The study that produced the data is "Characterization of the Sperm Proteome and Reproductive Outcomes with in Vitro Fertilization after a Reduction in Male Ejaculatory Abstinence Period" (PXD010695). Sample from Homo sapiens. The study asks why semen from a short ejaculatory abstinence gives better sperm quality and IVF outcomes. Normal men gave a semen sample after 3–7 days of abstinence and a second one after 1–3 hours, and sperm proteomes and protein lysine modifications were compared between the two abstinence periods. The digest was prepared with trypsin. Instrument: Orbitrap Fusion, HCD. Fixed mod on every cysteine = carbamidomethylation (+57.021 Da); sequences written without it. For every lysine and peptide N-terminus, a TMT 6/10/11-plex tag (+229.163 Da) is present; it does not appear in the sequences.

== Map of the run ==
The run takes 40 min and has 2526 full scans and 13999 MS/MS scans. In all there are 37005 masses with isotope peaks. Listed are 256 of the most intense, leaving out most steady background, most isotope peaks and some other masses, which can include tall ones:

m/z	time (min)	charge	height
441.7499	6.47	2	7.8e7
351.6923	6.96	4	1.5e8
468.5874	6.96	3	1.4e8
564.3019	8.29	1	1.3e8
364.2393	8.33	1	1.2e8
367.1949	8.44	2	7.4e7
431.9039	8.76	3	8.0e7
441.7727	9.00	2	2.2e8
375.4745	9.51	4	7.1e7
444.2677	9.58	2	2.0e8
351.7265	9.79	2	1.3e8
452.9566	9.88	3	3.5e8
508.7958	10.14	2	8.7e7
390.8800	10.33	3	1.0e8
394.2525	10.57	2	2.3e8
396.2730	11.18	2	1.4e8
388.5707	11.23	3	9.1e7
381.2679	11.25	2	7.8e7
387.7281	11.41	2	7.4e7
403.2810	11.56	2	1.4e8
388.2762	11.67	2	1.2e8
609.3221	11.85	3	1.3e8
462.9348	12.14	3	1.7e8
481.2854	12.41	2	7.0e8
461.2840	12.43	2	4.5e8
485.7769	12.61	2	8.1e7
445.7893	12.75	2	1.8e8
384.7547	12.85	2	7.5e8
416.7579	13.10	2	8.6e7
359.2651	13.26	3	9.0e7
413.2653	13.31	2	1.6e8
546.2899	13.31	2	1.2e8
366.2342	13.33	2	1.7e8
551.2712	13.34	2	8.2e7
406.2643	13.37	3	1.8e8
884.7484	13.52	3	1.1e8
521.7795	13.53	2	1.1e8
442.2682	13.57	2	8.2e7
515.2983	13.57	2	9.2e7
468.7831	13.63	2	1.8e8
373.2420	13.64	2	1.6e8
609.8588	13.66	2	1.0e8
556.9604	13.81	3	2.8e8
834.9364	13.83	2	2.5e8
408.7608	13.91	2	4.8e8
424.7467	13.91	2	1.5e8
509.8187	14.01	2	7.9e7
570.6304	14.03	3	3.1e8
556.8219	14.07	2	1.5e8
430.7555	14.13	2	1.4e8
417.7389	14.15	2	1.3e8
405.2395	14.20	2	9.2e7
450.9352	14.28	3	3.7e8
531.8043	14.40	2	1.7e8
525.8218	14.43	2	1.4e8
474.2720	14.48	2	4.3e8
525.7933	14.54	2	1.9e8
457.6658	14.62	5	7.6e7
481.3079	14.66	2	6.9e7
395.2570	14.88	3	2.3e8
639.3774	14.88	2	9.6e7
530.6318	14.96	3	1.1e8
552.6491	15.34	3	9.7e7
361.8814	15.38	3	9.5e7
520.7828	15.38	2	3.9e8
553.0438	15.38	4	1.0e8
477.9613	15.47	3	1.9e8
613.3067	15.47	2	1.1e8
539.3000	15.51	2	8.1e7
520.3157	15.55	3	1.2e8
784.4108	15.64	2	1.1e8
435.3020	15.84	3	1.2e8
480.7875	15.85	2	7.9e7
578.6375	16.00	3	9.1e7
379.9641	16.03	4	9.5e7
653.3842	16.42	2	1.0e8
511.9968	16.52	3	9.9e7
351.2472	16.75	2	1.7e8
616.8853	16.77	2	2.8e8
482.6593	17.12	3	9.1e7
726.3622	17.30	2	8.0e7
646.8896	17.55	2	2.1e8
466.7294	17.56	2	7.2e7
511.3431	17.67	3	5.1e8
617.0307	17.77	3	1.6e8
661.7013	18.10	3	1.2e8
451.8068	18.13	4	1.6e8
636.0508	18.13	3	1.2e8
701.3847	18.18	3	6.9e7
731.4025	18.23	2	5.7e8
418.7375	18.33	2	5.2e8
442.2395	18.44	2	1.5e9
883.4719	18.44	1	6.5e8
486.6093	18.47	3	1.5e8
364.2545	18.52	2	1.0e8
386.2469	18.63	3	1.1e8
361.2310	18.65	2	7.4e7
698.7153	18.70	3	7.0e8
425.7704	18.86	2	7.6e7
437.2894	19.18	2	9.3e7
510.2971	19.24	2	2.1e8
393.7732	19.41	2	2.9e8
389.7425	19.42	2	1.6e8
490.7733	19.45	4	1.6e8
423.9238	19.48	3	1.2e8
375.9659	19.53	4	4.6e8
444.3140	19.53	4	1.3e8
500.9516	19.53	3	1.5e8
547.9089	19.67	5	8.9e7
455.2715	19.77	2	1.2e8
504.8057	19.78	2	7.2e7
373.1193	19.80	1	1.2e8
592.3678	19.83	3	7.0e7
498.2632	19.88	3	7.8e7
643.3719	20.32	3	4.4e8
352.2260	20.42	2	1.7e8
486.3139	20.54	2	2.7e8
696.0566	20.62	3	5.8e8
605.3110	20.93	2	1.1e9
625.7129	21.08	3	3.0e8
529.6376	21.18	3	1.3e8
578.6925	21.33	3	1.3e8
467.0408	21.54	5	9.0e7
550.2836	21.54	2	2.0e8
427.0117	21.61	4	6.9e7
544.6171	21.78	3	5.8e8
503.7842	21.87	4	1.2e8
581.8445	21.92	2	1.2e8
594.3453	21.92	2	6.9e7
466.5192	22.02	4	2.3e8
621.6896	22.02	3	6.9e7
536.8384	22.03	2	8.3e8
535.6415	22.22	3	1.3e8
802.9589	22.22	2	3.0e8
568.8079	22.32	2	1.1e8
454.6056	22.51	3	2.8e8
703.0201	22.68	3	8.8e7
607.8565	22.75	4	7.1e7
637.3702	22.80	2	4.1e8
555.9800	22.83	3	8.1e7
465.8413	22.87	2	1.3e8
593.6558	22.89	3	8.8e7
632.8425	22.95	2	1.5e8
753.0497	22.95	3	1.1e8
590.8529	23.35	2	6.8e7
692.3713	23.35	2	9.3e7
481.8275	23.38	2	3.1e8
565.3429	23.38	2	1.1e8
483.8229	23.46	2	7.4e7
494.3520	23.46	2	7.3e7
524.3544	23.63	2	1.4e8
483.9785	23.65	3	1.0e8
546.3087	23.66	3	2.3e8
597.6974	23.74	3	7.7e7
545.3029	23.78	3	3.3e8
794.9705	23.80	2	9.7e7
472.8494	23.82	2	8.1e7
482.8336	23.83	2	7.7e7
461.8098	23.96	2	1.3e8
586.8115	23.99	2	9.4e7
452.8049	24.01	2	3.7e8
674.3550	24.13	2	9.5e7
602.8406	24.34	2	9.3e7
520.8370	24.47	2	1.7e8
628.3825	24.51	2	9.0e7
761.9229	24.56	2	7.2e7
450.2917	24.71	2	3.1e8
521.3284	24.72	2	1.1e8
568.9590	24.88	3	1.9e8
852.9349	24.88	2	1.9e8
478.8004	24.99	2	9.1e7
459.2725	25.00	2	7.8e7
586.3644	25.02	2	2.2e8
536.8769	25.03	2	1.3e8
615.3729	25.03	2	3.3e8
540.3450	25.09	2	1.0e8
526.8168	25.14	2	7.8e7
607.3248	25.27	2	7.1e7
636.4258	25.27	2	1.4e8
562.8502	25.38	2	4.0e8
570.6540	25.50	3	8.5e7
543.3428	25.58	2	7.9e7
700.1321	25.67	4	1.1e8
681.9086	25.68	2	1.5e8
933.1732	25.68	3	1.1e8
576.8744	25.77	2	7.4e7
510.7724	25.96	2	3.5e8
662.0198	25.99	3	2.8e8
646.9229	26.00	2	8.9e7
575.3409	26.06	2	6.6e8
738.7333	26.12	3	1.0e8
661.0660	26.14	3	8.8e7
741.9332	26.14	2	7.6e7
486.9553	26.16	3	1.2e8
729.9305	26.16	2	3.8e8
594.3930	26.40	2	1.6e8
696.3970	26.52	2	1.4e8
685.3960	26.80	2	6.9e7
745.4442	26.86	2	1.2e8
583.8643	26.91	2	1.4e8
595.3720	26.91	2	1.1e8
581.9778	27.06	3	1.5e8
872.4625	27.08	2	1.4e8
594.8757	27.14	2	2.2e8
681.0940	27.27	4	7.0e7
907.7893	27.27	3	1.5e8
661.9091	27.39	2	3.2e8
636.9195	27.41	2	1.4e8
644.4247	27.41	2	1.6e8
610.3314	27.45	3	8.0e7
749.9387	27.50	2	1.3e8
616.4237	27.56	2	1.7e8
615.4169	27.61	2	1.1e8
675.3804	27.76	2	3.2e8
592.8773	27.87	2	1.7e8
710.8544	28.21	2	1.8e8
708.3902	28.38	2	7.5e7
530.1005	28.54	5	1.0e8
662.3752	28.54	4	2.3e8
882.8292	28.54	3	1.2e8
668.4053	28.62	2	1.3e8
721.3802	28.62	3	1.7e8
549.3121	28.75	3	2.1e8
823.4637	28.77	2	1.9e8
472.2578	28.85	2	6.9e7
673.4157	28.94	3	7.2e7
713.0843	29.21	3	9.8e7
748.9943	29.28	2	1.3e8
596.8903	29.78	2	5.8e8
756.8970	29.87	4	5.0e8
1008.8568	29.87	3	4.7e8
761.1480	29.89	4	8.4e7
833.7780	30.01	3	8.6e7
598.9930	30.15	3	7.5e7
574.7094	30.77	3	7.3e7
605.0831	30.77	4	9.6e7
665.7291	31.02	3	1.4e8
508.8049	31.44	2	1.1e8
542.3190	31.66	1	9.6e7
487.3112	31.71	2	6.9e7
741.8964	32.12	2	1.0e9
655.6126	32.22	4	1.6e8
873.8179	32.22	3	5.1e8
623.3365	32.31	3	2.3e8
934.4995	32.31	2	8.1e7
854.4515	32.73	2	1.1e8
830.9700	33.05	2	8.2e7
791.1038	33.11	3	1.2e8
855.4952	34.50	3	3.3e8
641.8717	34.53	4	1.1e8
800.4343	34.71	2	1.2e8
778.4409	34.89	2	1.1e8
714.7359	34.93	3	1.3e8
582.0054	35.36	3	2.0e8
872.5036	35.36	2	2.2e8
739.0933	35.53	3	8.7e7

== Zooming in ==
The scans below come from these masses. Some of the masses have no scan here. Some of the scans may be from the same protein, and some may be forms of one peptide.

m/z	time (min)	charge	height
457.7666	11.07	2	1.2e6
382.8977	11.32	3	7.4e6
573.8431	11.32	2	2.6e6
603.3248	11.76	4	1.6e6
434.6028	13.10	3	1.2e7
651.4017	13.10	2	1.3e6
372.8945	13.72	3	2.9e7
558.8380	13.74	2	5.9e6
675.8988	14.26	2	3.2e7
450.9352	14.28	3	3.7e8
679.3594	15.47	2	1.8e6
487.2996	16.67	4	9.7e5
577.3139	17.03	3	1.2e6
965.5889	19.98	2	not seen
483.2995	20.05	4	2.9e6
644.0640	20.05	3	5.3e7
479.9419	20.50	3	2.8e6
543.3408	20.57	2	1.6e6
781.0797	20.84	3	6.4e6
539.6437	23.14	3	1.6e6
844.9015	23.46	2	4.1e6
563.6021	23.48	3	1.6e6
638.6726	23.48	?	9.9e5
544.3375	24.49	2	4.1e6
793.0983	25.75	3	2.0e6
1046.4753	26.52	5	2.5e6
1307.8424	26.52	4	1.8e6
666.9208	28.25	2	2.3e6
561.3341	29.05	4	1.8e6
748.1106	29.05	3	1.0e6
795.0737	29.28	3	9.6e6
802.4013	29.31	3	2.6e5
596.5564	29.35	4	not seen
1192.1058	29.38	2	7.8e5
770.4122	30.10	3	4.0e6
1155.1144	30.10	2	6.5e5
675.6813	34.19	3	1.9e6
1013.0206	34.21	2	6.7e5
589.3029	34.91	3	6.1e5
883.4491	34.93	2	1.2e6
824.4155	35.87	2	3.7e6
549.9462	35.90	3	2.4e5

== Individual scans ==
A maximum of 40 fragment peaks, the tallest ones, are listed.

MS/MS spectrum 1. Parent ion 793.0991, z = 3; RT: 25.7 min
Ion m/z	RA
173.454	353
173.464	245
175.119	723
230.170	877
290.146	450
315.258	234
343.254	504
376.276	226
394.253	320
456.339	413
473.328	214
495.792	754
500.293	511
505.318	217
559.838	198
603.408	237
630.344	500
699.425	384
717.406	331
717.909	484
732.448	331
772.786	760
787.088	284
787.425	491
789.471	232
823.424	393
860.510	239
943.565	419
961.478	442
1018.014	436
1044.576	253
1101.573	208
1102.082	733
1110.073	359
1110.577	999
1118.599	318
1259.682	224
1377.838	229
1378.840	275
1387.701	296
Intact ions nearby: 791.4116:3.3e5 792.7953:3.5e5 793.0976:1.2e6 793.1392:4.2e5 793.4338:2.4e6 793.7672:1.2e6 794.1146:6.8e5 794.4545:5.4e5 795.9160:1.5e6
Peak identities:
ion	m/z
y1	175.119
y2	290.146
y6^2	495.792
y9	1259.682
y9^2	630.344
y14^2	823.424
y16^2	961.478
y17^2	1018.014
b1	343.254
b2	456.339
b3	603.408
b4	732.448
b5	789.471
b6	860.510
b9	1118.599
b12	1387.701
b16^2	1044.576
b17^2	1102.082
b9-NH3	1101.573
a1	315.258
prec-H2O^3	787.088
prec-NH3^3	787.425
tag ion	230.170
Best hit: LLFEGAGSNPGDKTLEDR
Certainty: 99%

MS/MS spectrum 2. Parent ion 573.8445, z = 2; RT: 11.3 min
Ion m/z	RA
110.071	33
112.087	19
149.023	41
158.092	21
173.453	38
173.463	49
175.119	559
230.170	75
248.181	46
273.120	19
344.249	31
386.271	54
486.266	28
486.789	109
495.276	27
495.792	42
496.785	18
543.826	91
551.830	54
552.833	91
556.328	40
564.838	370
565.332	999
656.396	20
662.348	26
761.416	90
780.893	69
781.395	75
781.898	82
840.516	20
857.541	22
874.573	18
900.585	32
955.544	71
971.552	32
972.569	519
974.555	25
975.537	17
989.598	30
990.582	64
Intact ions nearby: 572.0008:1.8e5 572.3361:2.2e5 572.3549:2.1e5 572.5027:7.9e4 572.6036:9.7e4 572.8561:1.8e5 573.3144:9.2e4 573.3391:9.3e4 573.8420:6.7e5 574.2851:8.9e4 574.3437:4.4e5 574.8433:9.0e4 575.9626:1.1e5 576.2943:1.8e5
Peak identities:
ion	m/z
y1	175.119
y6	662.348
y7	761.416
b1	386.271
b6	857.541
b7	972.569
b7^2	486.789
y1-NH3	158.092
y2-NH3	273.120
b4-NH3	656.396
b6-NH3	840.516
b7-NH3	955.544
prec-H2O^2	564.838
prec-NH3^2	565.332
imm. R-NH3	112.087
tag ion	230.170
Best hit: RVTSIADR
Certainty: 95%

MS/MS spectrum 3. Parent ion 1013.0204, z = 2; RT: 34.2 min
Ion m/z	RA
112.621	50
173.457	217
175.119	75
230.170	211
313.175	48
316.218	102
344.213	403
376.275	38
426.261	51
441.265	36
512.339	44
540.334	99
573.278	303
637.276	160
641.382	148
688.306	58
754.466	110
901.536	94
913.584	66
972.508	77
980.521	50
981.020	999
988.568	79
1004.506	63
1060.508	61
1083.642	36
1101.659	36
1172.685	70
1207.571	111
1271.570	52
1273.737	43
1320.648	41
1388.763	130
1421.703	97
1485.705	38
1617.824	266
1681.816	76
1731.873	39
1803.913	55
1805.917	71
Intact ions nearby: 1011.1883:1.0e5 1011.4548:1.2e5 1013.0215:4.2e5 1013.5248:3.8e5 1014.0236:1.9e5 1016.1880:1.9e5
Peak identities:
ion	m/z
y1	175.119
y4	637.276
y10	1271.570
y12	1485.705
y14	1681.816
b1	344.213
b2	441.265
b3	540.334
b4	641.382
b5	754.466
b6	901.536
b7	988.568
b8	1101.659
b9	1172.685
b10	1273.737
b11	1388.763
y4-CH4SO	573.278
y5-CH4SO	688.306
y9-CH4SO	1060.508
y10-CH4SO	1207.571
y12-CH4SO	1421.703
y14-CH4SO	1617.824
b8-H2O	1083.642
a1	316.218
a3	512.339
prec-CH4SO^2	981.020
prec-NH3^2	1004.506
tag ion	230.170
Best hit: NPVTIFSLATN[+0.9840]EM[+15.9949]WR
Certainty: 98%

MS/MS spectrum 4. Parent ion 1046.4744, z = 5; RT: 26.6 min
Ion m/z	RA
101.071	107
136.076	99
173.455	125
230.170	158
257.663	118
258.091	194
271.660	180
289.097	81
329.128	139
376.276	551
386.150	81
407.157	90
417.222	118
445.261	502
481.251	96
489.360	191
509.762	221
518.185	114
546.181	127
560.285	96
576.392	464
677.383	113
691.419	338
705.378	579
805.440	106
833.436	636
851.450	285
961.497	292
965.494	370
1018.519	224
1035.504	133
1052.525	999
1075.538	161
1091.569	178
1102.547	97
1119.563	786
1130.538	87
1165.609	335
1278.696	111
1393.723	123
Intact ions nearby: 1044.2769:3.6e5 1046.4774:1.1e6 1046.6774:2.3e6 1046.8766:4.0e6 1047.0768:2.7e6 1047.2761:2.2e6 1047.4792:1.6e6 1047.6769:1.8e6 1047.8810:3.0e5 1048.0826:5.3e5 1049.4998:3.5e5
Peak identities:
ion	m/z
y1	376.276
y2	489.360
y3	576.392
y4	691.419
y5	851.450
y6	965.494
y7	1052.525
y8	1165.609
y9	1278.696
y10	1393.723
b2	445.261
b4	705.378
b5	833.436
b6	961.497
b7	1018.519
b8	1119.563
y5-H2O^2	417.222
y7-NH3	1035.504
b8-NH3	1102.547
a4	677.383
a5	805.440
a8	1091.569
int(PC)	258.091
int(CQ)	289.097
int(PCA)	329.128
int(PCAG)	386.150
int(YQD)	407.157
int(PCAGC)	546.181
imm. Q	101.071
imm. Y	136.076
tag ion	230.170
Best hit: NTPYQQGTPCAGCPDDCDKGLCTNSCQYQDLLSNCDSLK
Certainty: 90%

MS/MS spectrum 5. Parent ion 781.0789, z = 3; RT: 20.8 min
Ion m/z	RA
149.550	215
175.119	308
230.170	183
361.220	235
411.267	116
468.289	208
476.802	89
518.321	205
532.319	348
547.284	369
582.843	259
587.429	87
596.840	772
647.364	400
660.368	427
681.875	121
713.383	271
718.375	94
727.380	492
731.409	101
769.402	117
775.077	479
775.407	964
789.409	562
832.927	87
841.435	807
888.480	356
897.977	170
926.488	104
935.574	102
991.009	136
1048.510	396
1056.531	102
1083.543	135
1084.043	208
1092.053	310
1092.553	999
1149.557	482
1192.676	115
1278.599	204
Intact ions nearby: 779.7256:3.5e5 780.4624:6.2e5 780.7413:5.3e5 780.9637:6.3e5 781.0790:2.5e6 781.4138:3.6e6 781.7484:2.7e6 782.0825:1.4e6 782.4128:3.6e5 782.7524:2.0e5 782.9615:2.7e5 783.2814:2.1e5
Peak identities:
ion	m/z
y1	175.119
y3	361.220
y5	547.284
y6	660.368
y7	789.409
y8	888.480
y9	1048.510
y10	1149.557
y11	1278.599
b1	587.429
b3^2	411.267
b4	935.574
b4^2	468.289
b5^2	532.319
b6	1192.676
b6^2	596.840
b7^2	647.364
b8^2	727.380
b10^2	841.435
b11^2	897.977
b12^2	926.488
b13^2	991.009
b8-H2O^2	718.375
b10-NH3^2	832.927
prec-H2O^3	775.077
prec-NH3^3	775.407
tag ion	230.170
Best hit: KFSNQETCVEIGESVR
Certainty: 99%

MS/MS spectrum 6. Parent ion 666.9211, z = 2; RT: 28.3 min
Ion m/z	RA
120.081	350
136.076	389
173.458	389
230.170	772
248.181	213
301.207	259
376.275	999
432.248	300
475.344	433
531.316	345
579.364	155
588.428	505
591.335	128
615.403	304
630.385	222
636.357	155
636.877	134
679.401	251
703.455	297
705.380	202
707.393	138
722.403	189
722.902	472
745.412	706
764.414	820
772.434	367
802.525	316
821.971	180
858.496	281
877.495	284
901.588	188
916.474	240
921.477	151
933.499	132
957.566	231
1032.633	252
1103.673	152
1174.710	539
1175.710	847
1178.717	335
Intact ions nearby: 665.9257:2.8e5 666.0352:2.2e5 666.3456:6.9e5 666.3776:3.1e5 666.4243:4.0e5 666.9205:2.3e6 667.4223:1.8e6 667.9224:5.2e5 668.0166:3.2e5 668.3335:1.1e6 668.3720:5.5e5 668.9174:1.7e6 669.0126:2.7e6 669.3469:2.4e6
Peak identities:
ion	m/z
y1	376.275
y2	475.344
y3	588.428
y4	703.455
y5	802.525
y6	901.588
y7	1032.633
b1	301.207
b2	432.248
b3	531.316
b4	630.385
b5	745.412
b6	858.496
b7	957.566
tag ion	230.170
Best hit: AMVVDLVK
Certainty: 99%

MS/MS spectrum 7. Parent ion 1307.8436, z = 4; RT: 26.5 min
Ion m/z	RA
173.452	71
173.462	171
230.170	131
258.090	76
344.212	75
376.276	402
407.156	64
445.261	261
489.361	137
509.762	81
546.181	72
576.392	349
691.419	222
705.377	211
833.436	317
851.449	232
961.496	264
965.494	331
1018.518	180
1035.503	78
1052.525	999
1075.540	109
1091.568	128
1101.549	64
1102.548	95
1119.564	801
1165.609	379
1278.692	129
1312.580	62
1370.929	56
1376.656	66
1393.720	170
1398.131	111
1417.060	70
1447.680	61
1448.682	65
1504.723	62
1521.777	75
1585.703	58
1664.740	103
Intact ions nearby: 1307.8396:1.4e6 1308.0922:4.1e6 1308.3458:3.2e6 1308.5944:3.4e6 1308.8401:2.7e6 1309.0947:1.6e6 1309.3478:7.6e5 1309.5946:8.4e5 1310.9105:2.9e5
The same neutral mass as scan 4, in a different charge state and at about the same time. The peaks in common include scan 4's y3, y4, y5, y6, y7, y8, y9 and y10.
Peak identities:
ion	m/z
y1	376.276
y2	489.361
y3	576.392
y4	691.419
y5	851.449
y6	965.494
y7	1052.525
y8	1165.609
y9	1278.692
y10	1393.720
y11	1521.777
b1	344.212
b2	445.261
b4	705.377
b5	833.436
b6	961.496
b7	1018.518
b8	1119.564
b10	1376.656
b11	1447.680
b13	1664.740
b19^2	1312.580
y7-NH3	1035.503
b8-H2O	1101.549
a8	1091.568
int(PC)	258.090
int(YQD)	407.156
int(PCAGC)	546.181
tag ion	230.170
b11 isotope	1448.682
Best hit: NTPYQQGTPCAGCPDDCDKGLCTNSCQYQDLLSNCDSLK
Certainty: 99%

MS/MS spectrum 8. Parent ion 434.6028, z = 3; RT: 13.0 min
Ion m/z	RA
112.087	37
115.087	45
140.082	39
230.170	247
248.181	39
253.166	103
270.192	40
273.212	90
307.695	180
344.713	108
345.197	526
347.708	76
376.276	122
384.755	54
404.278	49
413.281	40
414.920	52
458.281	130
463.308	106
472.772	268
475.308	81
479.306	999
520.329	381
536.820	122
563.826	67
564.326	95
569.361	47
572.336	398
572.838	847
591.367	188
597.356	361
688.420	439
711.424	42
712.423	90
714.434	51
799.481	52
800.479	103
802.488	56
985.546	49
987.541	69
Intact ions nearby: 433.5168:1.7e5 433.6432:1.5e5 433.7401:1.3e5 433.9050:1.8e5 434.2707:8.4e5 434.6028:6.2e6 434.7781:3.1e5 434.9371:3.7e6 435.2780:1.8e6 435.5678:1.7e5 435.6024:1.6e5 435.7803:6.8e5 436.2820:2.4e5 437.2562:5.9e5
Peak identities:
ion	m/z
y1	376.276
y2	463.308
y3	520.329
y4	591.367
y5	688.420
y5^2	344.713
y7^2	479.306
b1	345.197
b2	458.281
b3^2	307.695
b3-NH3	597.356
b4-NH3^2	347.708
int(LR)	270.192
imm. R-NH3	112.087
tag ion	230.170
Best hit: DLRPAGSK
Certainty: 99%

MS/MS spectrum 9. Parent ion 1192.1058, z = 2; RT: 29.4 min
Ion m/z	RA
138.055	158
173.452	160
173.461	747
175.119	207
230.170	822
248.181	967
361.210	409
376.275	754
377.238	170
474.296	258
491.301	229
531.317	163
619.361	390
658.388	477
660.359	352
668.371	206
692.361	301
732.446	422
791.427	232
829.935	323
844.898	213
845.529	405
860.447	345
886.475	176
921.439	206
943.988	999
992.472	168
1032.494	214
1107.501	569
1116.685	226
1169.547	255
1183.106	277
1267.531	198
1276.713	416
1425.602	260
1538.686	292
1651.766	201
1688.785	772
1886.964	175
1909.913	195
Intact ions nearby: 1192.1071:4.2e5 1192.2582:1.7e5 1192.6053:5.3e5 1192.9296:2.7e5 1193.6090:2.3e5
Peak identities:
ion	m/z
y1	376.275
y2	491.301
y3	619.361
y4	732.446
y5	845.529
y8	1116.685
y9	1276.713
y15	1909.913
b1	361.210
b2	474.296
b3	531.317
b4	660.359
b6	921.439
b7	992.472
b8	1107.501
b9	1267.531
b11	1425.602
b12	1538.686
b13	1651.766
prec-H2O^2	1183.106
tag ion	230.170
Best hit: MLGETCADCGTILLQDK
Certainty: 99%

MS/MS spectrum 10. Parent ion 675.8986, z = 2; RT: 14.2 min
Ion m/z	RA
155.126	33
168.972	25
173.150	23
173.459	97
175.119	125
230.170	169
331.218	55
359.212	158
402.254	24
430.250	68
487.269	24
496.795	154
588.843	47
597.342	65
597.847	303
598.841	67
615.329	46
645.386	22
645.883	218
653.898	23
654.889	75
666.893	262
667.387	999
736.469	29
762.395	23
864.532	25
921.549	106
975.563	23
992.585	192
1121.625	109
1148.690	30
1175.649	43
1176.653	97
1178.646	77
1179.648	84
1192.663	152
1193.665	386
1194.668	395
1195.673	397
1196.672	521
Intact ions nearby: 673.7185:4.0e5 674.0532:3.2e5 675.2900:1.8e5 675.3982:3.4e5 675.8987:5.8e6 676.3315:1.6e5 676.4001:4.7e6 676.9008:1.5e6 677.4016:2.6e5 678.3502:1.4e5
Peak identities:
ion	m/z
y1	175.119
y4	736.469
y6	864.532
y7	921.549
y8	992.585
y8^2	496.795
b1	359.212
b2	430.250
b3	487.269
b5	615.329
b6	762.395
b8^2	588.843
y8-NH3	975.563
a1	331.218
a2	402.254
prec-H2O^2	666.893
prec-NH3^2	667.387
tag ion	230.170
Best hit: EAGGAFGKR
Certainty: 99%

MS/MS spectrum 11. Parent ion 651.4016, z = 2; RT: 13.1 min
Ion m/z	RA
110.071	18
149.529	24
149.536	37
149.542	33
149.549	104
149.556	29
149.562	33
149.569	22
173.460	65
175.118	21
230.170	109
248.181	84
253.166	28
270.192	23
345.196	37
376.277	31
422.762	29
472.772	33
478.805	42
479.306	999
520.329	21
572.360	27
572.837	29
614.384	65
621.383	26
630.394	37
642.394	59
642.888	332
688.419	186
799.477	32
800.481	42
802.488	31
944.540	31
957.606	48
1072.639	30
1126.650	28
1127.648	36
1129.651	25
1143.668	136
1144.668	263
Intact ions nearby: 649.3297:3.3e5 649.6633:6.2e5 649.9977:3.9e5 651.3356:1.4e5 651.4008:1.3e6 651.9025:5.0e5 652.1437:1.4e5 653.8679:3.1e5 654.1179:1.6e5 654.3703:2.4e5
The same neutral mass as scan 8, at another charge and at about the same time. Recurring here: scan 8's b1, y1, y3, y5 and y7^2.
Peak identities:
ion	m/z
y1	376.277
y3	520.329
y5	688.419
y6^2	422.762
y7	957.606
y7^2	479.306
b1	345.196
b3	614.384
prec-H2O^2	642.394
prec-NH3^2	642.888
int(LR)	270.192
tag ion	230.170
Best hit: DLRPAGSK
Certainty: 95%

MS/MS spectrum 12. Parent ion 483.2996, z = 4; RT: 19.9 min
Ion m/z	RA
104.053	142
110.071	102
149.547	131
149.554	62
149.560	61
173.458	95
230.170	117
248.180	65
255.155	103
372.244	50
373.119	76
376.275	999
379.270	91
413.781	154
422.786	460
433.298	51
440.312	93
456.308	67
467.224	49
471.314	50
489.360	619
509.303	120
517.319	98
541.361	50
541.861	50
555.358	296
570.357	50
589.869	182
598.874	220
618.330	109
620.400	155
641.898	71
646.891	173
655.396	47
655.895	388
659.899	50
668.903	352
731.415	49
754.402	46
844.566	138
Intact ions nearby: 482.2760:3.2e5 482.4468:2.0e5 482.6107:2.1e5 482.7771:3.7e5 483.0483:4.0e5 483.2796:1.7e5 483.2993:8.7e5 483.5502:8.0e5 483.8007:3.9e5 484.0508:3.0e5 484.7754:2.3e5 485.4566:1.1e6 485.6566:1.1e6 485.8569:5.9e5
Peak identities:
ion	m/z
y1	376.275
y2	489.360
y3	620.400
b3^2	379.270
b4	844.566
b4^2	422.786
b5^2	471.314
b7^2	555.358
b8^2	598.874
b9^2	655.895
b4-H2O^2	413.781
b8-H2O^2	589.869
b9-H2O^2	646.891
int(PPASN)	467.224
imm. M	104.053
tag ion	230.170
Best hit: KAVSPPASNMLK
Certainty: 99%

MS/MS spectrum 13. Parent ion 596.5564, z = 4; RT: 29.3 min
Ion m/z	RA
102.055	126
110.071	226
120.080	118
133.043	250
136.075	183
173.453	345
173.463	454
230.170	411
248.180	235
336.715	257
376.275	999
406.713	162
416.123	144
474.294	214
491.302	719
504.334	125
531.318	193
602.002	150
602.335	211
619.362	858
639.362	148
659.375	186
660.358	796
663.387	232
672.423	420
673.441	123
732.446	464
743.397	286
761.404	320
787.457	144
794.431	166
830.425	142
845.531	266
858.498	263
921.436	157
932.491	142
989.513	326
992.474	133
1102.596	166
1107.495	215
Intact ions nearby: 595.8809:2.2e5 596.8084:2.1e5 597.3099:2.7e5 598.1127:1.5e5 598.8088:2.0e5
Same neutral mass as scan 9, at another charge and at about the same time. Shared peaks include scan 9's b6, b7, b8, y1, y2, y3, y4 and y5.
Peak identities:
ion	m/z
y1	376.275
y2	491.302
y3	619.362
y4	732.446
y5	845.531
b2	474.294
b3	531.318
b4	660.358
b5	761.404
b6	921.436
b7	992.474
b8	1107.495
y3-NH3	602.335
b5-H2O	743.397
imm. E	102.055
imm. C(cam)	133.043
tag ion	230.170
Best hit: MLGETCADCGTILLQDK
Certainty: 99%

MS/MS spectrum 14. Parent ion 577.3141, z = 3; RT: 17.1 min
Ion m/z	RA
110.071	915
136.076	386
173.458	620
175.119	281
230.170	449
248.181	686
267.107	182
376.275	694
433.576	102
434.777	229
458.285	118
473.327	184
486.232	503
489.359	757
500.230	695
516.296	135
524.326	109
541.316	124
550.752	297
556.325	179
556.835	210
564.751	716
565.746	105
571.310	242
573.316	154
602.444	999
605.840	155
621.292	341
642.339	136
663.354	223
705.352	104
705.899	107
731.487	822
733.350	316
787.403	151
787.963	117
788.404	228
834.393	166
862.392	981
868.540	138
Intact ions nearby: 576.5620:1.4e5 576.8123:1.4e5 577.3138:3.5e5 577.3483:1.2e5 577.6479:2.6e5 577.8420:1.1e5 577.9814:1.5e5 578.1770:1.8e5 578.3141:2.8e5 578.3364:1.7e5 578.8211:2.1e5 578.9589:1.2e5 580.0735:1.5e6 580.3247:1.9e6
Peak identities:
ion	m/z
y1	376.275
y2	489.359
y3	602.444
y4	731.487
y5	868.540
y5^2	434.777
b3	516.296
b4	573.316
b5	733.350
b6	862.392
b7^2	500.230
b8^2	564.751
b9^2	621.292
a5	705.352
a6	834.393
prec-H2O^3	571.310
int(EH)	267.107
imm. H	110.071
tag ion	230.170
Best hit: NTAGCEHELLK
Certainty: 99%

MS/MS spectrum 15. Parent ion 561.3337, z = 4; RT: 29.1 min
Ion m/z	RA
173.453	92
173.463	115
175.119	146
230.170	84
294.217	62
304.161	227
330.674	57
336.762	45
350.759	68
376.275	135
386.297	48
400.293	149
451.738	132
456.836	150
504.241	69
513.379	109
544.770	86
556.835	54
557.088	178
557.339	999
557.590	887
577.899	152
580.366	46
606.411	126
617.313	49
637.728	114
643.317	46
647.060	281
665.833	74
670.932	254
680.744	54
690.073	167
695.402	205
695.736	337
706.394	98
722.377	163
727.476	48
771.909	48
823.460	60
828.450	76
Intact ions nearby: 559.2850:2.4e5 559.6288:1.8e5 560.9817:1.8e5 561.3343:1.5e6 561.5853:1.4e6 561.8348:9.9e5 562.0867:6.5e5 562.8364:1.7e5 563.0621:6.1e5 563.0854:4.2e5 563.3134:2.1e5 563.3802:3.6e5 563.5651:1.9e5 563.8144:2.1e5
Peak identities:
ion	m/z
y1	175.119
y2	304.161
y4	504.241
y5^2	330.674
y7^2	451.738
y9^2	544.770
y11^2	665.833
y12^2	722.377
y13^2	771.909
y14^2	828.450
b1^2	294.217
b2^2	350.759
b3^2	400.293
b4^2	456.836
b5^2	513.379
b6^2	577.899
b7^2	606.411
b8^2	670.932
b9^2	727.476
b11^3	580.366
b13^3	647.060
b14^3	690.073
y5-NH3	643.317
prec-H2O^4	556.835
tag ion	230.170
Best hit: KLVILEGELERAEER
Certainty: 99%

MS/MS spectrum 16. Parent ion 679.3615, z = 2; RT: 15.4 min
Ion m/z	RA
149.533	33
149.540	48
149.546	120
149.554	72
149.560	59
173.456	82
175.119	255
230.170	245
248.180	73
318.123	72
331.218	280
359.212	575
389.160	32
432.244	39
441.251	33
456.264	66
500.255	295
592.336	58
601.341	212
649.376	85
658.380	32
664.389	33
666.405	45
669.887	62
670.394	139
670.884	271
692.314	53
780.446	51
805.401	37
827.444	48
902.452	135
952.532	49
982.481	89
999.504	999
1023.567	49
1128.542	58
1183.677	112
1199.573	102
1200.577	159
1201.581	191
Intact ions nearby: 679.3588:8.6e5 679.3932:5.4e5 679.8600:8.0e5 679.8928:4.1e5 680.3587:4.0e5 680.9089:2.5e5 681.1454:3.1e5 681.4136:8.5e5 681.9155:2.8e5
Peak identities:
ion	m/z
y1	175.119
y6	692.314
y7	805.401
y8	902.452
y9	999.504
y9^2	500.255
b1	359.212
b2	456.264
b4	666.405
b5	780.446
b7	952.532
b8	1023.567
y2-NH3	318.123
y3-NH3	389.160
y9-NH3	982.481
a1	331.218
tag ion	230.170
Best hit: EPPLNTAACR
Certainty: 99%

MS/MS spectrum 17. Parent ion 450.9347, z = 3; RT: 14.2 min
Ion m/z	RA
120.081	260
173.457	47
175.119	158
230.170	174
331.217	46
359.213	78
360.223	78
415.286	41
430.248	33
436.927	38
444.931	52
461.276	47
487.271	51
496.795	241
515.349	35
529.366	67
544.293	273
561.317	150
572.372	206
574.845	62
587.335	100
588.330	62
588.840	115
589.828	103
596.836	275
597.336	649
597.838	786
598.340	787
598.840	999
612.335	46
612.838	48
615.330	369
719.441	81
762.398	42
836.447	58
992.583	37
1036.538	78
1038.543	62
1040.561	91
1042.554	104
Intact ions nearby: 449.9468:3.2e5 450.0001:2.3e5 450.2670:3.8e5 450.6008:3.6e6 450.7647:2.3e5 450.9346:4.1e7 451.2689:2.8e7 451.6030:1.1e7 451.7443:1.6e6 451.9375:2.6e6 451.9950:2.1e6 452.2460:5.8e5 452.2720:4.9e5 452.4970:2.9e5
Same neutral mass as scan 10, in a different charge state and at about the same time. Recurring here: scan 10's b2, b3, b5, b6, b8^2, y1, y8 and y8^2.
Peak identities:
ion	m/z
y1	175.119
y7^2	461.276
y8	992.583
y8^2	496.795
b1	359.213
b2	430.248
b3	487.271
b4	544.293
b5	615.330
b6	762.398
b8^2	588.840
y2-NH3	515.349
y3-NH3	572.372
y4-NH3	719.441
y4-NH3^2	360.223
a1	331.217
a5	587.335
prec-H2O^3	444.931
imm. F	120.081
tag ion	230.170
Best hit: EAGGAFGKR
Certainty: 99%

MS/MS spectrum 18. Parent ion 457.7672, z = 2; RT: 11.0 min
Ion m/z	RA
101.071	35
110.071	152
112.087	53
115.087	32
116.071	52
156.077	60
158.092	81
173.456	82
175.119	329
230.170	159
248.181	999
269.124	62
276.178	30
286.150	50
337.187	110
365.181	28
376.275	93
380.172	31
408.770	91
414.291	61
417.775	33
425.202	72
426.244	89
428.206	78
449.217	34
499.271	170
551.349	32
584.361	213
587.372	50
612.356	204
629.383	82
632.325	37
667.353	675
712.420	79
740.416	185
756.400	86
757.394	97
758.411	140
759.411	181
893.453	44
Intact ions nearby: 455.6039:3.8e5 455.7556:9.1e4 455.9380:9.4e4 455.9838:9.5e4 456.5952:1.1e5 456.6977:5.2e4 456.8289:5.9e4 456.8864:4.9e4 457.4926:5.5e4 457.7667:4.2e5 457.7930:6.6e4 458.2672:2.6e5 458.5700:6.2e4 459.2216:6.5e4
Peak identities: no ion series assigned
Best hit: unknown

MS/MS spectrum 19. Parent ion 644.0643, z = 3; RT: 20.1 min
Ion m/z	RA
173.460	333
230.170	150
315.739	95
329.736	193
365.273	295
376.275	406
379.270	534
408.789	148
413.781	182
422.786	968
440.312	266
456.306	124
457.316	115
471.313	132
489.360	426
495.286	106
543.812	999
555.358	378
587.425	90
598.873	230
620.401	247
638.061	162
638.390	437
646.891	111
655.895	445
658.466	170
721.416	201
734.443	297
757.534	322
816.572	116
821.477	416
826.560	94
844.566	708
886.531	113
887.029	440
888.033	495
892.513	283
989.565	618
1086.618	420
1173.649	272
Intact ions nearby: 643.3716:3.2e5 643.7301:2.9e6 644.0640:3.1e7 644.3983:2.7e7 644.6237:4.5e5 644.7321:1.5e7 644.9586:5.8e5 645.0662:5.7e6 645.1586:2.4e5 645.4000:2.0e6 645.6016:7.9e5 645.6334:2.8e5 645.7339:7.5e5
The same neutral mass as scan 12, in a different charge state and at about the same time. Shared peaks include scan 12's b4^2, b5^2, b7^2, b8^2, b9^2, y1, y2 and y3.
Peak identities:
ion	m/z
y1	376.275
y2	489.360
y3	620.401
y4	734.443
y5	821.477
y6	892.513
y7	989.565
y7^2	495.286
y8	1086.618
y8^2	543.812
y9	1173.649
b1	587.425
b2	658.466
b2^2	329.736
b3	757.534
b3^2	379.270
b4	844.566
b4^2	422.786
b5^2	471.313
b7^2	555.358
b8^2	598.873
b9^2	655.895
b10^2	721.416
b4-H2O	826.560
b4-H2O^2	413.781
b9-H2O^2	646.891
a4	816.572
prec-H2O^3	638.061
prec-NH3^3	638.390
tag ion	230.170
Best hit: KAVSPPASNMLK
Certainty: 99%

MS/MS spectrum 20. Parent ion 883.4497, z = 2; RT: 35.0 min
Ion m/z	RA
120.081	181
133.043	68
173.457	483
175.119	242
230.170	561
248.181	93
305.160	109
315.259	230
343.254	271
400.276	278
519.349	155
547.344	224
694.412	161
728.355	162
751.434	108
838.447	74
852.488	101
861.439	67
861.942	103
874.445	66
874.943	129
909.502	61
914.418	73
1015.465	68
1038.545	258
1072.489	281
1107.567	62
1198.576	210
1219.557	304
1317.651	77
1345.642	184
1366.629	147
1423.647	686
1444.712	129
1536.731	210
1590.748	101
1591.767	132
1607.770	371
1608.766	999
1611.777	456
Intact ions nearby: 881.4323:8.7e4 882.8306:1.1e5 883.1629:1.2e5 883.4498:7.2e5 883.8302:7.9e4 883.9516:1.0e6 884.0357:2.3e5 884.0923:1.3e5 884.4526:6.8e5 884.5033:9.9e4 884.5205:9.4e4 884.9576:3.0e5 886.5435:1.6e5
Peak identities:
ion	m/z
y1	175.119
y5	728.355
y7	914.418
y8	1015.465
y9	1072.489
y10	1219.557
y11	1366.629
y12	1423.647
b1	343.254
b2	400.276
b3	547.344
b4	694.412
b5	751.434
b6	852.488
b7	909.502
b8	1038.545
b9	1198.576
b10	1345.642
b11	1444.712
b12	1591.767
y2-NH3	305.160
a1	315.259
a3	519.349
a10	1317.651
prec-H2O^2	874.445
prec-NH3^2	874.943
imm. F	120.081
imm. C(cam)	133.043
tag ion	230.170
Best hit: LGFFGTGECFVFR
Certainty: 99%

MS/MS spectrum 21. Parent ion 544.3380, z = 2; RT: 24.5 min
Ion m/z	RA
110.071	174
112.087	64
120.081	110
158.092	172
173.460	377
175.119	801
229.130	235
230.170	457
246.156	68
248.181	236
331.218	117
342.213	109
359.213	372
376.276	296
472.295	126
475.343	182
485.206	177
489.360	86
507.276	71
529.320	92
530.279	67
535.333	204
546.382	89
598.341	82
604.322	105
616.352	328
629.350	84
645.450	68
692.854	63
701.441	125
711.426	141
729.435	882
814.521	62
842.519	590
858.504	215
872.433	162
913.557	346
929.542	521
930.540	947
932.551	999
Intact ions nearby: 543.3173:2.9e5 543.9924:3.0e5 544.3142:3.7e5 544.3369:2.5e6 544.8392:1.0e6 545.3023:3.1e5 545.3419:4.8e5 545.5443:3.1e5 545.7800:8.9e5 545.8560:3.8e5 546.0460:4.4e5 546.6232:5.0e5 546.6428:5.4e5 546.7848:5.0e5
Peak identities:
ion	m/z
y1	175.119
y2	246.156
b1	359.213
b2	472.295
b3	529.320
b4	616.352
b5	729.435
b6	842.519
b7	913.557
y1-NH3	158.092
y2-NH3	229.130
y3-NH3	342.213
b4-H2O	598.341
b5-H2O	711.426
a1	331.218
a5	701.441
a6	814.521
prec-H2O^2	535.333
imm. R-NH3	112.087
tag ion	230.170
Best hit: EIGSLLAR
Certainty: 99%
Another precursor seems to contribute: NDAVNEIVAVK/3 at m/z 543.99, with y1 376.276, y2 475.343, b3 530.279, y3 546.382, b4 629.350, y4 645.450, b6 872.433

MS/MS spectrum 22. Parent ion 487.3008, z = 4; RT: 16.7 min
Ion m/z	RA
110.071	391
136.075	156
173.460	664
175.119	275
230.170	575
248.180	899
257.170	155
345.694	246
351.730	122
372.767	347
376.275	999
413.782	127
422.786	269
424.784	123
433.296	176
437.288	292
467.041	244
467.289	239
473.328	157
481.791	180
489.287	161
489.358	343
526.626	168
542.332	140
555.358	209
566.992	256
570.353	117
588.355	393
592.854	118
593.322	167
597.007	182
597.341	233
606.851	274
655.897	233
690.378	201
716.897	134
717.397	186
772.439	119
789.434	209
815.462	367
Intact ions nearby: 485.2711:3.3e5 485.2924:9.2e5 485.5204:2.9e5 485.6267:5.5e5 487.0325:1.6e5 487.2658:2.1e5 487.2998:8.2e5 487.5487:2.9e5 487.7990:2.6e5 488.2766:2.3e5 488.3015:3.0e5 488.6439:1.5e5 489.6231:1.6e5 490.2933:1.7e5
Relative to scan 19, this peptide measures about 16.00 Da heavier. The peaks in common include scan 19's b4^2, b7^2, b9^2, y1 and y2.
Peak identities:
ion	m/z
y1	376.275
y2	489.358
b4^2	422.786
b7^2	555.358
b9^2	655.897
b4-H2O^2	413.782
tag ion	230.170
Best hit: KAVSPPASNM[+15.9949]LK
Certainty: 90%
Another precursor seems to contribute: TSAVPSPCGK/3 at m/z 487.94, with y2 433.296, b3 489.287, b4 588.355, y4 690.378, b6 772.439

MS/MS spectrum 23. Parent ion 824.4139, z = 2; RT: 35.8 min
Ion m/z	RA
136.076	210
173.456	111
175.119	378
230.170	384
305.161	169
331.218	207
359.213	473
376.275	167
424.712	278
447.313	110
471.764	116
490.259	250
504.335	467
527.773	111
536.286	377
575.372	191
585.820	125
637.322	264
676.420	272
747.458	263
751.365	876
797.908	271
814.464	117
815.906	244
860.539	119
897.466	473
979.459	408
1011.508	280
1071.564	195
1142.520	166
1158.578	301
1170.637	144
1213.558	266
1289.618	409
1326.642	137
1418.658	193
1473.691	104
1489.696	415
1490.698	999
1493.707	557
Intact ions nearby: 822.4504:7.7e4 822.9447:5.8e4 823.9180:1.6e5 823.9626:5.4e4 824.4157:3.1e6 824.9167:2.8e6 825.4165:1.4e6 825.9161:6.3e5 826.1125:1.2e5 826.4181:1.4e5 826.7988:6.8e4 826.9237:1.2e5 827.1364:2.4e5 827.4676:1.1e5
Peak identities:
ion	m/z
y1	175.119
y7	897.466
y8	1011.508
y9	1158.578
y10	1289.618
b1	359.213
b2	490.259
b3	637.322
b4	751.365
b6	979.459
b7	1142.520
b8	1213.558
b9	1326.642
y2-NH3	305.161
a1	331.218
prec-NH3^2	815.906
imm. Y	136.076
tag ion	230.170
Best hit: EMFNPMYALFR
Certainty: 99%

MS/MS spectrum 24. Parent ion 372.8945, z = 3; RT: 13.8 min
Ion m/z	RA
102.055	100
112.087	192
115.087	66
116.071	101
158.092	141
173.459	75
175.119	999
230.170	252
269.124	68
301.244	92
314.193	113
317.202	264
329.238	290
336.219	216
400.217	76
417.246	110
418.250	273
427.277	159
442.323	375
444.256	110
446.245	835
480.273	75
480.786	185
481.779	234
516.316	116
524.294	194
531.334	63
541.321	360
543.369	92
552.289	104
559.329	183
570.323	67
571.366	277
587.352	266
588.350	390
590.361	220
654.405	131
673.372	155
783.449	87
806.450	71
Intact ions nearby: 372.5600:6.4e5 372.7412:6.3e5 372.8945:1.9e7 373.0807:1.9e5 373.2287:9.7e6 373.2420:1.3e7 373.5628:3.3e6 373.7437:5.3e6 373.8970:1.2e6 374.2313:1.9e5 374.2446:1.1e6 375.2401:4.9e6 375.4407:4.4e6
Peak identities:
ion	m/z
y1	175.119
y5^2	336.219
b1	317.202
b2	446.245
b3	559.329
b4	673.372
y1-NH3	158.092
y2-NH3	314.193
y3-NH3	427.277
y5-NH3	654.405
y6-NH3	783.449
b3-H2O	541.321
a2	418.250
a3	531.334
imm. E	102.055
imm. R-NH3	112.087
tag ion	230.170
Best hit: SELNLRR
Certainty: 99%

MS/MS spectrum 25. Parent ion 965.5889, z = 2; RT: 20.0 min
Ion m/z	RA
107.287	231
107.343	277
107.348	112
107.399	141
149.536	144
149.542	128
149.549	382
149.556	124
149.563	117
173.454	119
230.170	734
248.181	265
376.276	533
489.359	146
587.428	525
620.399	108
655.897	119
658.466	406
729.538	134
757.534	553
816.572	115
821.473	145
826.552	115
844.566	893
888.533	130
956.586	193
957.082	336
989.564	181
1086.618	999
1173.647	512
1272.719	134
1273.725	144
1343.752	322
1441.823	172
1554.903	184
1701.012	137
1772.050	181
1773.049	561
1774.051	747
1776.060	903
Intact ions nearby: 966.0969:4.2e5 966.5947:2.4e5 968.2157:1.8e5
The same neutral mass as scan 12, at another charge and at about the same time. Shared peaks include scan 12's b4, b9^2, y1, y2 and y3.
Peak identities:
ion	m/z
y1	376.276
y2	489.359
y3	620.399
y5	821.473
y7	989.564
y8	1086.618
y9	1173.647
y10	1272.719
y11	1343.752
b1	587.428
b2	658.466
b3	757.534
b4	844.566
b9^2	655.897
b10	1441.823
b11	1554.903
b4-H2O	826.552
a3	729.538
a4	816.572
prec-H2O^2	956.586
prec-NH3^2	957.082
tag ion	230.170
y10 isotope	1273.725
Best hit: KAVSPPASNMLK
Certainty: 99%

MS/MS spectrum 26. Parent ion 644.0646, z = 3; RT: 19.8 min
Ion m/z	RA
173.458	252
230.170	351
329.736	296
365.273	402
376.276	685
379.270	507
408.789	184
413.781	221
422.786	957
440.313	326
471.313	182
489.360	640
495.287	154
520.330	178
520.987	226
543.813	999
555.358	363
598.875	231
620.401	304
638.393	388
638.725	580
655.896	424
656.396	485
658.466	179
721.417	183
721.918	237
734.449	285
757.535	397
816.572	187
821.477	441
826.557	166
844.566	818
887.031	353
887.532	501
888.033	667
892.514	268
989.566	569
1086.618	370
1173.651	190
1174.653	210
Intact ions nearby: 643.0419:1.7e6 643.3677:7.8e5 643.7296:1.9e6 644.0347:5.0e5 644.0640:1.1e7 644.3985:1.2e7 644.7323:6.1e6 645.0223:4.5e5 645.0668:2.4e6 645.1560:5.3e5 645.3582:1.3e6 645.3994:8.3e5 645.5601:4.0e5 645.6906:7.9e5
The same precursor as scan 19 and at about the same time. Recurring here: scan 19's y4, y5, y6, y7, y7^2, y8, y8^2 and y9.
Peak identities:
ion	m/z
y1	376.276
y2	489.360
y3	620.401
y4	734.449
y5	821.477
y6	892.514
y7	989.566
y7^2	495.287
y8	1086.618
y8^2	543.813
y9	1173.651
b2	658.466
b2^2	329.736
b3	757.535
b3^2	379.270
b4	844.566
b4^2	422.786
b5^2	471.313
b7^2	555.358
b8^2	598.875
b9^2	655.896
b10^2	721.417
b4-H2O	826.557
b4-H2O^2	413.781
a4	816.572
prec-NH3^3	638.393
tag ion	230.170
prec-NH3^3 isotope	638.725
b9^2 isotope	656.396
b10^2 isotope	721.918
y9 isotope	1174.653
Best hit: KAVSPPASNMLK
Certainty: 99%

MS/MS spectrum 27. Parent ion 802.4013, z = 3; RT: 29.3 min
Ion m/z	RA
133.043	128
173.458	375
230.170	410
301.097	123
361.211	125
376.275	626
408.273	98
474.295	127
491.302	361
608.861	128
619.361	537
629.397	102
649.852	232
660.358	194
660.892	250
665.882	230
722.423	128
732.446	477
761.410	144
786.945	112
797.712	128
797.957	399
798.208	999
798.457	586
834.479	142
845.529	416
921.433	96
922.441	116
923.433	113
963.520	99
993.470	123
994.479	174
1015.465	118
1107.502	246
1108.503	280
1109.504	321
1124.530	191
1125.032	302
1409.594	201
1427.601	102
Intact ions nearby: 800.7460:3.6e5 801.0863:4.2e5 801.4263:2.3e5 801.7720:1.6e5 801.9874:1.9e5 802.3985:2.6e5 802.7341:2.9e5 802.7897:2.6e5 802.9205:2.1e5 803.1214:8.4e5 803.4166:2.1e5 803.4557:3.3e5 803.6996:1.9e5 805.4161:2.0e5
Peak identities: no ion series assigned
Best hit: unassigned

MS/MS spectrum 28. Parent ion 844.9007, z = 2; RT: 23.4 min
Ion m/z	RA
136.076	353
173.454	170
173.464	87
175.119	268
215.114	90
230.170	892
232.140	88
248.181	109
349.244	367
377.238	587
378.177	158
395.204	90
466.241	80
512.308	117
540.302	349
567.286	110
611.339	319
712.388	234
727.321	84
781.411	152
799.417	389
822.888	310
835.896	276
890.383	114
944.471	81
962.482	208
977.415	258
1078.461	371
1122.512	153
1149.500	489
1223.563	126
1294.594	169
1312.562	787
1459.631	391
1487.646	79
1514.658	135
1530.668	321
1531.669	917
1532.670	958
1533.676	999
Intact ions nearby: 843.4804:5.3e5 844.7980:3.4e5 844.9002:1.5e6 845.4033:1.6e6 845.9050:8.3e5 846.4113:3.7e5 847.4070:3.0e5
Peak identities:
ion	m/z
y1	175.119
y2	232.140
y3	395.204
y4	466.241
y5	567.286
y6	727.321
y7	890.383
y8	977.415
y9	1078.461
y10	1149.500
y11	1312.562
b1	377.238
b2	540.302
b3	611.339
b4	712.388
b5	799.417
b6	962.482
b7	1122.512
b8	1223.563
b9	1294.594
y2-NH3	215.114
y3-NH3	378.177
b5-H2O	781.411
b6-H2O	944.471
a1	349.244
a2	512.308
prec-H2O^2	835.896
imm. Y	136.076
tag ion	230.170
Best hit: FYATSYCTAYGR
Certainty: 99%

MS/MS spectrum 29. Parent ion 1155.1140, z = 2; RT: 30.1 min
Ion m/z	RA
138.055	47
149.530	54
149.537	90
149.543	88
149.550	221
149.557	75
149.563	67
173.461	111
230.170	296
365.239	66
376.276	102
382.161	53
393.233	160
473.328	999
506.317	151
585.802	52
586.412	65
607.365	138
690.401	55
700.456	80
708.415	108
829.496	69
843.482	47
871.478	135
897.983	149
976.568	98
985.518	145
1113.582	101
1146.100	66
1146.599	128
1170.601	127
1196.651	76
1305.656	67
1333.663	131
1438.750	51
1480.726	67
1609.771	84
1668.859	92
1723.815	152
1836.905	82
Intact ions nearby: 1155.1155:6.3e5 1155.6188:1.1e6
Peak identities:
ion	m/z
y1	376.276
y2	473.328
y3	586.412
y4	700.456
y5	829.496
y6	976.568
y8	1196.651
y10	1438.750
b1	393.233
b2	506.317
b3	607.365
b4	708.415
b5	871.478
b6	985.518
b7	1113.582
b8	1170.601
b9	1333.663
b10	1480.726
b11	1609.771
b12	1723.815
b13	1836.905
b4-H2O	690.401
a1	365.239
a5	843.482
prec-H2O^2	1146.100
prec-NH3^2	1146.599
tag ion	230.170
Best hit: YLTTYNQGYFENIPK
Certainty: 99%

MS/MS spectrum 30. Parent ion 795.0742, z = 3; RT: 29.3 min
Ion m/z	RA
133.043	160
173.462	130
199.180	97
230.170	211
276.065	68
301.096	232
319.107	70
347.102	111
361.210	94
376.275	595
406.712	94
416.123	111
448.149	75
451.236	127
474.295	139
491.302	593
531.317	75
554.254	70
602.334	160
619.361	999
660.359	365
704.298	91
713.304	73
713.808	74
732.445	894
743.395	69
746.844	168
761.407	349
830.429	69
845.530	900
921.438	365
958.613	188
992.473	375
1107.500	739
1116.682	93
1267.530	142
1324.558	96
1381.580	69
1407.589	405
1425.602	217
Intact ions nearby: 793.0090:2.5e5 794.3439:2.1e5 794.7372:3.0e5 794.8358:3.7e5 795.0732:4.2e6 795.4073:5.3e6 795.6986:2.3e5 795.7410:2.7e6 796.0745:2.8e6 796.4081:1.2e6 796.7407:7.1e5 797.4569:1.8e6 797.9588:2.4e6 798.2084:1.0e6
The same neutral mass as scan 9, at another charge and at about the same time. Recurring here: that scan's b9, b11, y1, y2, y3, y4, y5 and y8.
Peak identities:
ion	m/z
y1	376.275
y2	491.302
y3	619.361
y4	732.445
y5	845.530
y6	958.613
y8	1116.682
b1	361.210
b2	474.295
b3	531.317
b4	660.359
b5	761.407
b6	921.438
b7	992.473
b8	1107.500
b9	1267.530
b10	1324.558
b11	1425.602
y3-NH3	602.334
b5-H2O	743.395
b11-H2O	1407.589
int(DC)	276.065
int(CGT-H2O)	301.096
int(CGT)	319.107
int(CAD)	347.102
int(GETC)	448.149
imm. C(cam)	133.043
tag ion	230.170
Best hit: MLGETCADCGTILLQDK
Certainty: 99%

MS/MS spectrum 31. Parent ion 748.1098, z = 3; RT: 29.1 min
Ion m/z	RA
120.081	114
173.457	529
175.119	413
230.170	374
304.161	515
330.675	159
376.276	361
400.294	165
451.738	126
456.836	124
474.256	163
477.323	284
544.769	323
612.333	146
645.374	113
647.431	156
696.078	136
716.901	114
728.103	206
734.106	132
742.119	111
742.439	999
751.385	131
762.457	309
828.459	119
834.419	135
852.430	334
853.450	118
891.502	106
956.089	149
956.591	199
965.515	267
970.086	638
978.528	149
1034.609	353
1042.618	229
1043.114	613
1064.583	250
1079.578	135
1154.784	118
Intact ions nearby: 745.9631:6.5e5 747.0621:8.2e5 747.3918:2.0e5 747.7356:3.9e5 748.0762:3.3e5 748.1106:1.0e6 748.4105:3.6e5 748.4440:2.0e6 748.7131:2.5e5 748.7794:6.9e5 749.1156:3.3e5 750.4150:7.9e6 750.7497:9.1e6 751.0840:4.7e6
Same neutral mass as scan 15, at another charge and at about the same time. Recurring here: that scan's b3^2, b4^2, y1, y2, y5^2, y7^2, y9^2 and y14^2.
Peak identities:
ion	m/z
y1	175.119
y2	304.161
y5^2	330.675
y7^2	451.738
y9^2	544.769
y14^2	828.459
b3^2	400.294
b4^2	456.836
b6	1154.784
b13^2	970.086
b14^2	1034.609
prec-NH3^3	742.439
tag ion	230.170
Best hit: KLVILEGELERAEER
Certainty: 99%

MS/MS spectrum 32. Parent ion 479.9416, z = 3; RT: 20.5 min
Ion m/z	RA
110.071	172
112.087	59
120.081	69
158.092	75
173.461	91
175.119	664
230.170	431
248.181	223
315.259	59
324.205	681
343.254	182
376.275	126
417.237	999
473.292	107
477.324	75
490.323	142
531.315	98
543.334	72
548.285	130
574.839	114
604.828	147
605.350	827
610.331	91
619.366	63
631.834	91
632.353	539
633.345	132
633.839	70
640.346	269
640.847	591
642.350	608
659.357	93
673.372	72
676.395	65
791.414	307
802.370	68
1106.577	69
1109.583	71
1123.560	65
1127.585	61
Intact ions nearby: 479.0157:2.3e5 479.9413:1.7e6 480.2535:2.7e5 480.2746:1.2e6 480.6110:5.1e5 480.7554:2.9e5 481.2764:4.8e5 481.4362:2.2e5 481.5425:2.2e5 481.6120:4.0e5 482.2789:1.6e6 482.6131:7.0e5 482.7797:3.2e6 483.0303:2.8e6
Peak identities:
ion	m/z
y1	175.119
y3^2	324.205
y5^2	417.237
y7^2	548.285
b1	343.254
b2	490.323
b3	605.350
b5	791.414
b6^2	574.839
b7^2	632.353
y1-NH3	158.092
a1	315.259
int(N[+0.9840]K)	473.292
int(DAN[+0.9840]K)	659.357
imm. R-NH3	112.087
imm. F	120.081
tag ion	230.170
Best hit: LFDAN[+0.9840]KDR
Certainty: 99%

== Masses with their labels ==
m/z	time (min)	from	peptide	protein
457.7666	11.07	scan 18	not assigned	-
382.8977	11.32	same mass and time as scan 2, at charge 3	RVTSIADR	PRPS1 (or a close relative)
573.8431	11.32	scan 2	RVTSIADR	PRPS1 (or a close relative)
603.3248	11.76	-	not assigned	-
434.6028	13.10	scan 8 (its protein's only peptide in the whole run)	DLRPAGSK	TECR (rests on one peptide)
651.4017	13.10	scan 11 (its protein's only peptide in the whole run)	DLRPAGSK	TECR (rests on one peptide)
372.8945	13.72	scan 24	SELNLRR	GPI
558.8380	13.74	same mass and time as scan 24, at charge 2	SELNLRR	GPI
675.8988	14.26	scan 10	EAGGAFGKR	ATP5IF1
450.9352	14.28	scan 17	EAGGAFGKR	ATP5IF1
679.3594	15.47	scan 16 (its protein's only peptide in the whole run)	EPPLNTAACR	DCAF1 (rests on one peptide)
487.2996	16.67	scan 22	KAVSPPASNM[+15.9949]LK	CRISP2
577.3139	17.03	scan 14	NTAGCEHELLK	CRISP2
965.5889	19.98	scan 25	KAVSPPASNMLK	CRISP2
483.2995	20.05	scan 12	KAVSPPASNMLK	CRISP2
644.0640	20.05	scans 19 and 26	KAVSPPASNMLK	CRISP2
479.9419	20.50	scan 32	LFDAN[+0.9840]KDR	GPI
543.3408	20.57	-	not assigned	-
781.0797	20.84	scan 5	KFSNQETCVEIGESVR	PRPS1
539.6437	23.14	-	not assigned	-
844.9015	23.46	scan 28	FYATSYCTAYGR	SAXO4
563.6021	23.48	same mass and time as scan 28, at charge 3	FYATSYCTAYGR	SAXO4
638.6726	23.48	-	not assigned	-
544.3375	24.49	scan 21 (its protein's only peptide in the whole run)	EIGSLLAR	WDR35 (rests on one peptide)
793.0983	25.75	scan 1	LLFEGAGSNPGDKTLEDR	ATP6V0D1
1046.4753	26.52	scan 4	NTPYQQGTPCAGCPDDCDKGLCTNSCQYQDLLSNCDSLK	CRISP2
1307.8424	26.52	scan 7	NTPYQQGTPCAGCPDDCDKGLCTNSCQYQDLLSNCDSLK	CRISP2
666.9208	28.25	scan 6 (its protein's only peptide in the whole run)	AMVVDLVK	ATP8B1 (rests on one peptide)
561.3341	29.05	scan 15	KLVILEGELERAEER	TPM4
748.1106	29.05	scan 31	KLVILEGELERAEER	TPM4
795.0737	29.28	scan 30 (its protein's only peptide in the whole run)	MLGETCADCGTILLQDK	ZNRD2 (rests on one peptide)
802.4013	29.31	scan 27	not assigned	-
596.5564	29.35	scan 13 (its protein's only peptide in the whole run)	MLGETCADCGTILLQDK	ZNRD2 (rests on one peptide)
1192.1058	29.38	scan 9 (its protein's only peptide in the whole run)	MLGETCADCGTILLQDK	ZNRD2 (rests on one peptide)
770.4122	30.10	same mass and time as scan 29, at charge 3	YLTTYNQGYFENIPK	SAXO4
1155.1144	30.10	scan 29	YLTTYNQGYFENIPK	SAXO4
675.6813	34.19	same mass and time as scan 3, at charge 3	NPVTIFSLATN[+0.9840]EM[+15.9949]WR	SSBP1
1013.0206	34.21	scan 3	NPVTIFSLATN[+0.9840]EM[+15.9949]WR	SSBP1
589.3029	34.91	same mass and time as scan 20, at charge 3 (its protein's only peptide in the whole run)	LGFFGTGECFVFR	TBC1D24 (rests on one peptide)
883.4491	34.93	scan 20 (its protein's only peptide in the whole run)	LGFFGTGECFVFR	TBC1D24 (rests on one peptide)
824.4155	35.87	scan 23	EMFNPMYALFR	HUWE1
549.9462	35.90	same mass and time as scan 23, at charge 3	EMFNPMYALFR	HUWE1

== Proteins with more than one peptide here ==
- Scans 2 and 5: 2 peptides of Ribose-phosphate pyrophosphokinase 1 (PRPS1, P60891). These scans cover residues 34-49 and 177-184 of its 318 residues. 1 of the peptides could also come from a close relative.
- Scans 4, 7, 12, 14, 19, 22, 25 and 26: 3 peptides of Cysteine-rich secretory protein 2 (CRISP2, P16562). These scans cover residues 49-60 and 180-229 of its 243 residues.
- Scans 24 and 32: 2 peptides of Glucose-6-phosphate isomerase (GPI, P06744). These scans cover residues 22-36 of its 558 residues.
- Scans 28 and 29: 2 peptides of Stabilizer of axonemal microtubules 4 (SAXO4, Q7Z5V6). These scans cover residues 27-38 and 341-355 of its 425 residues.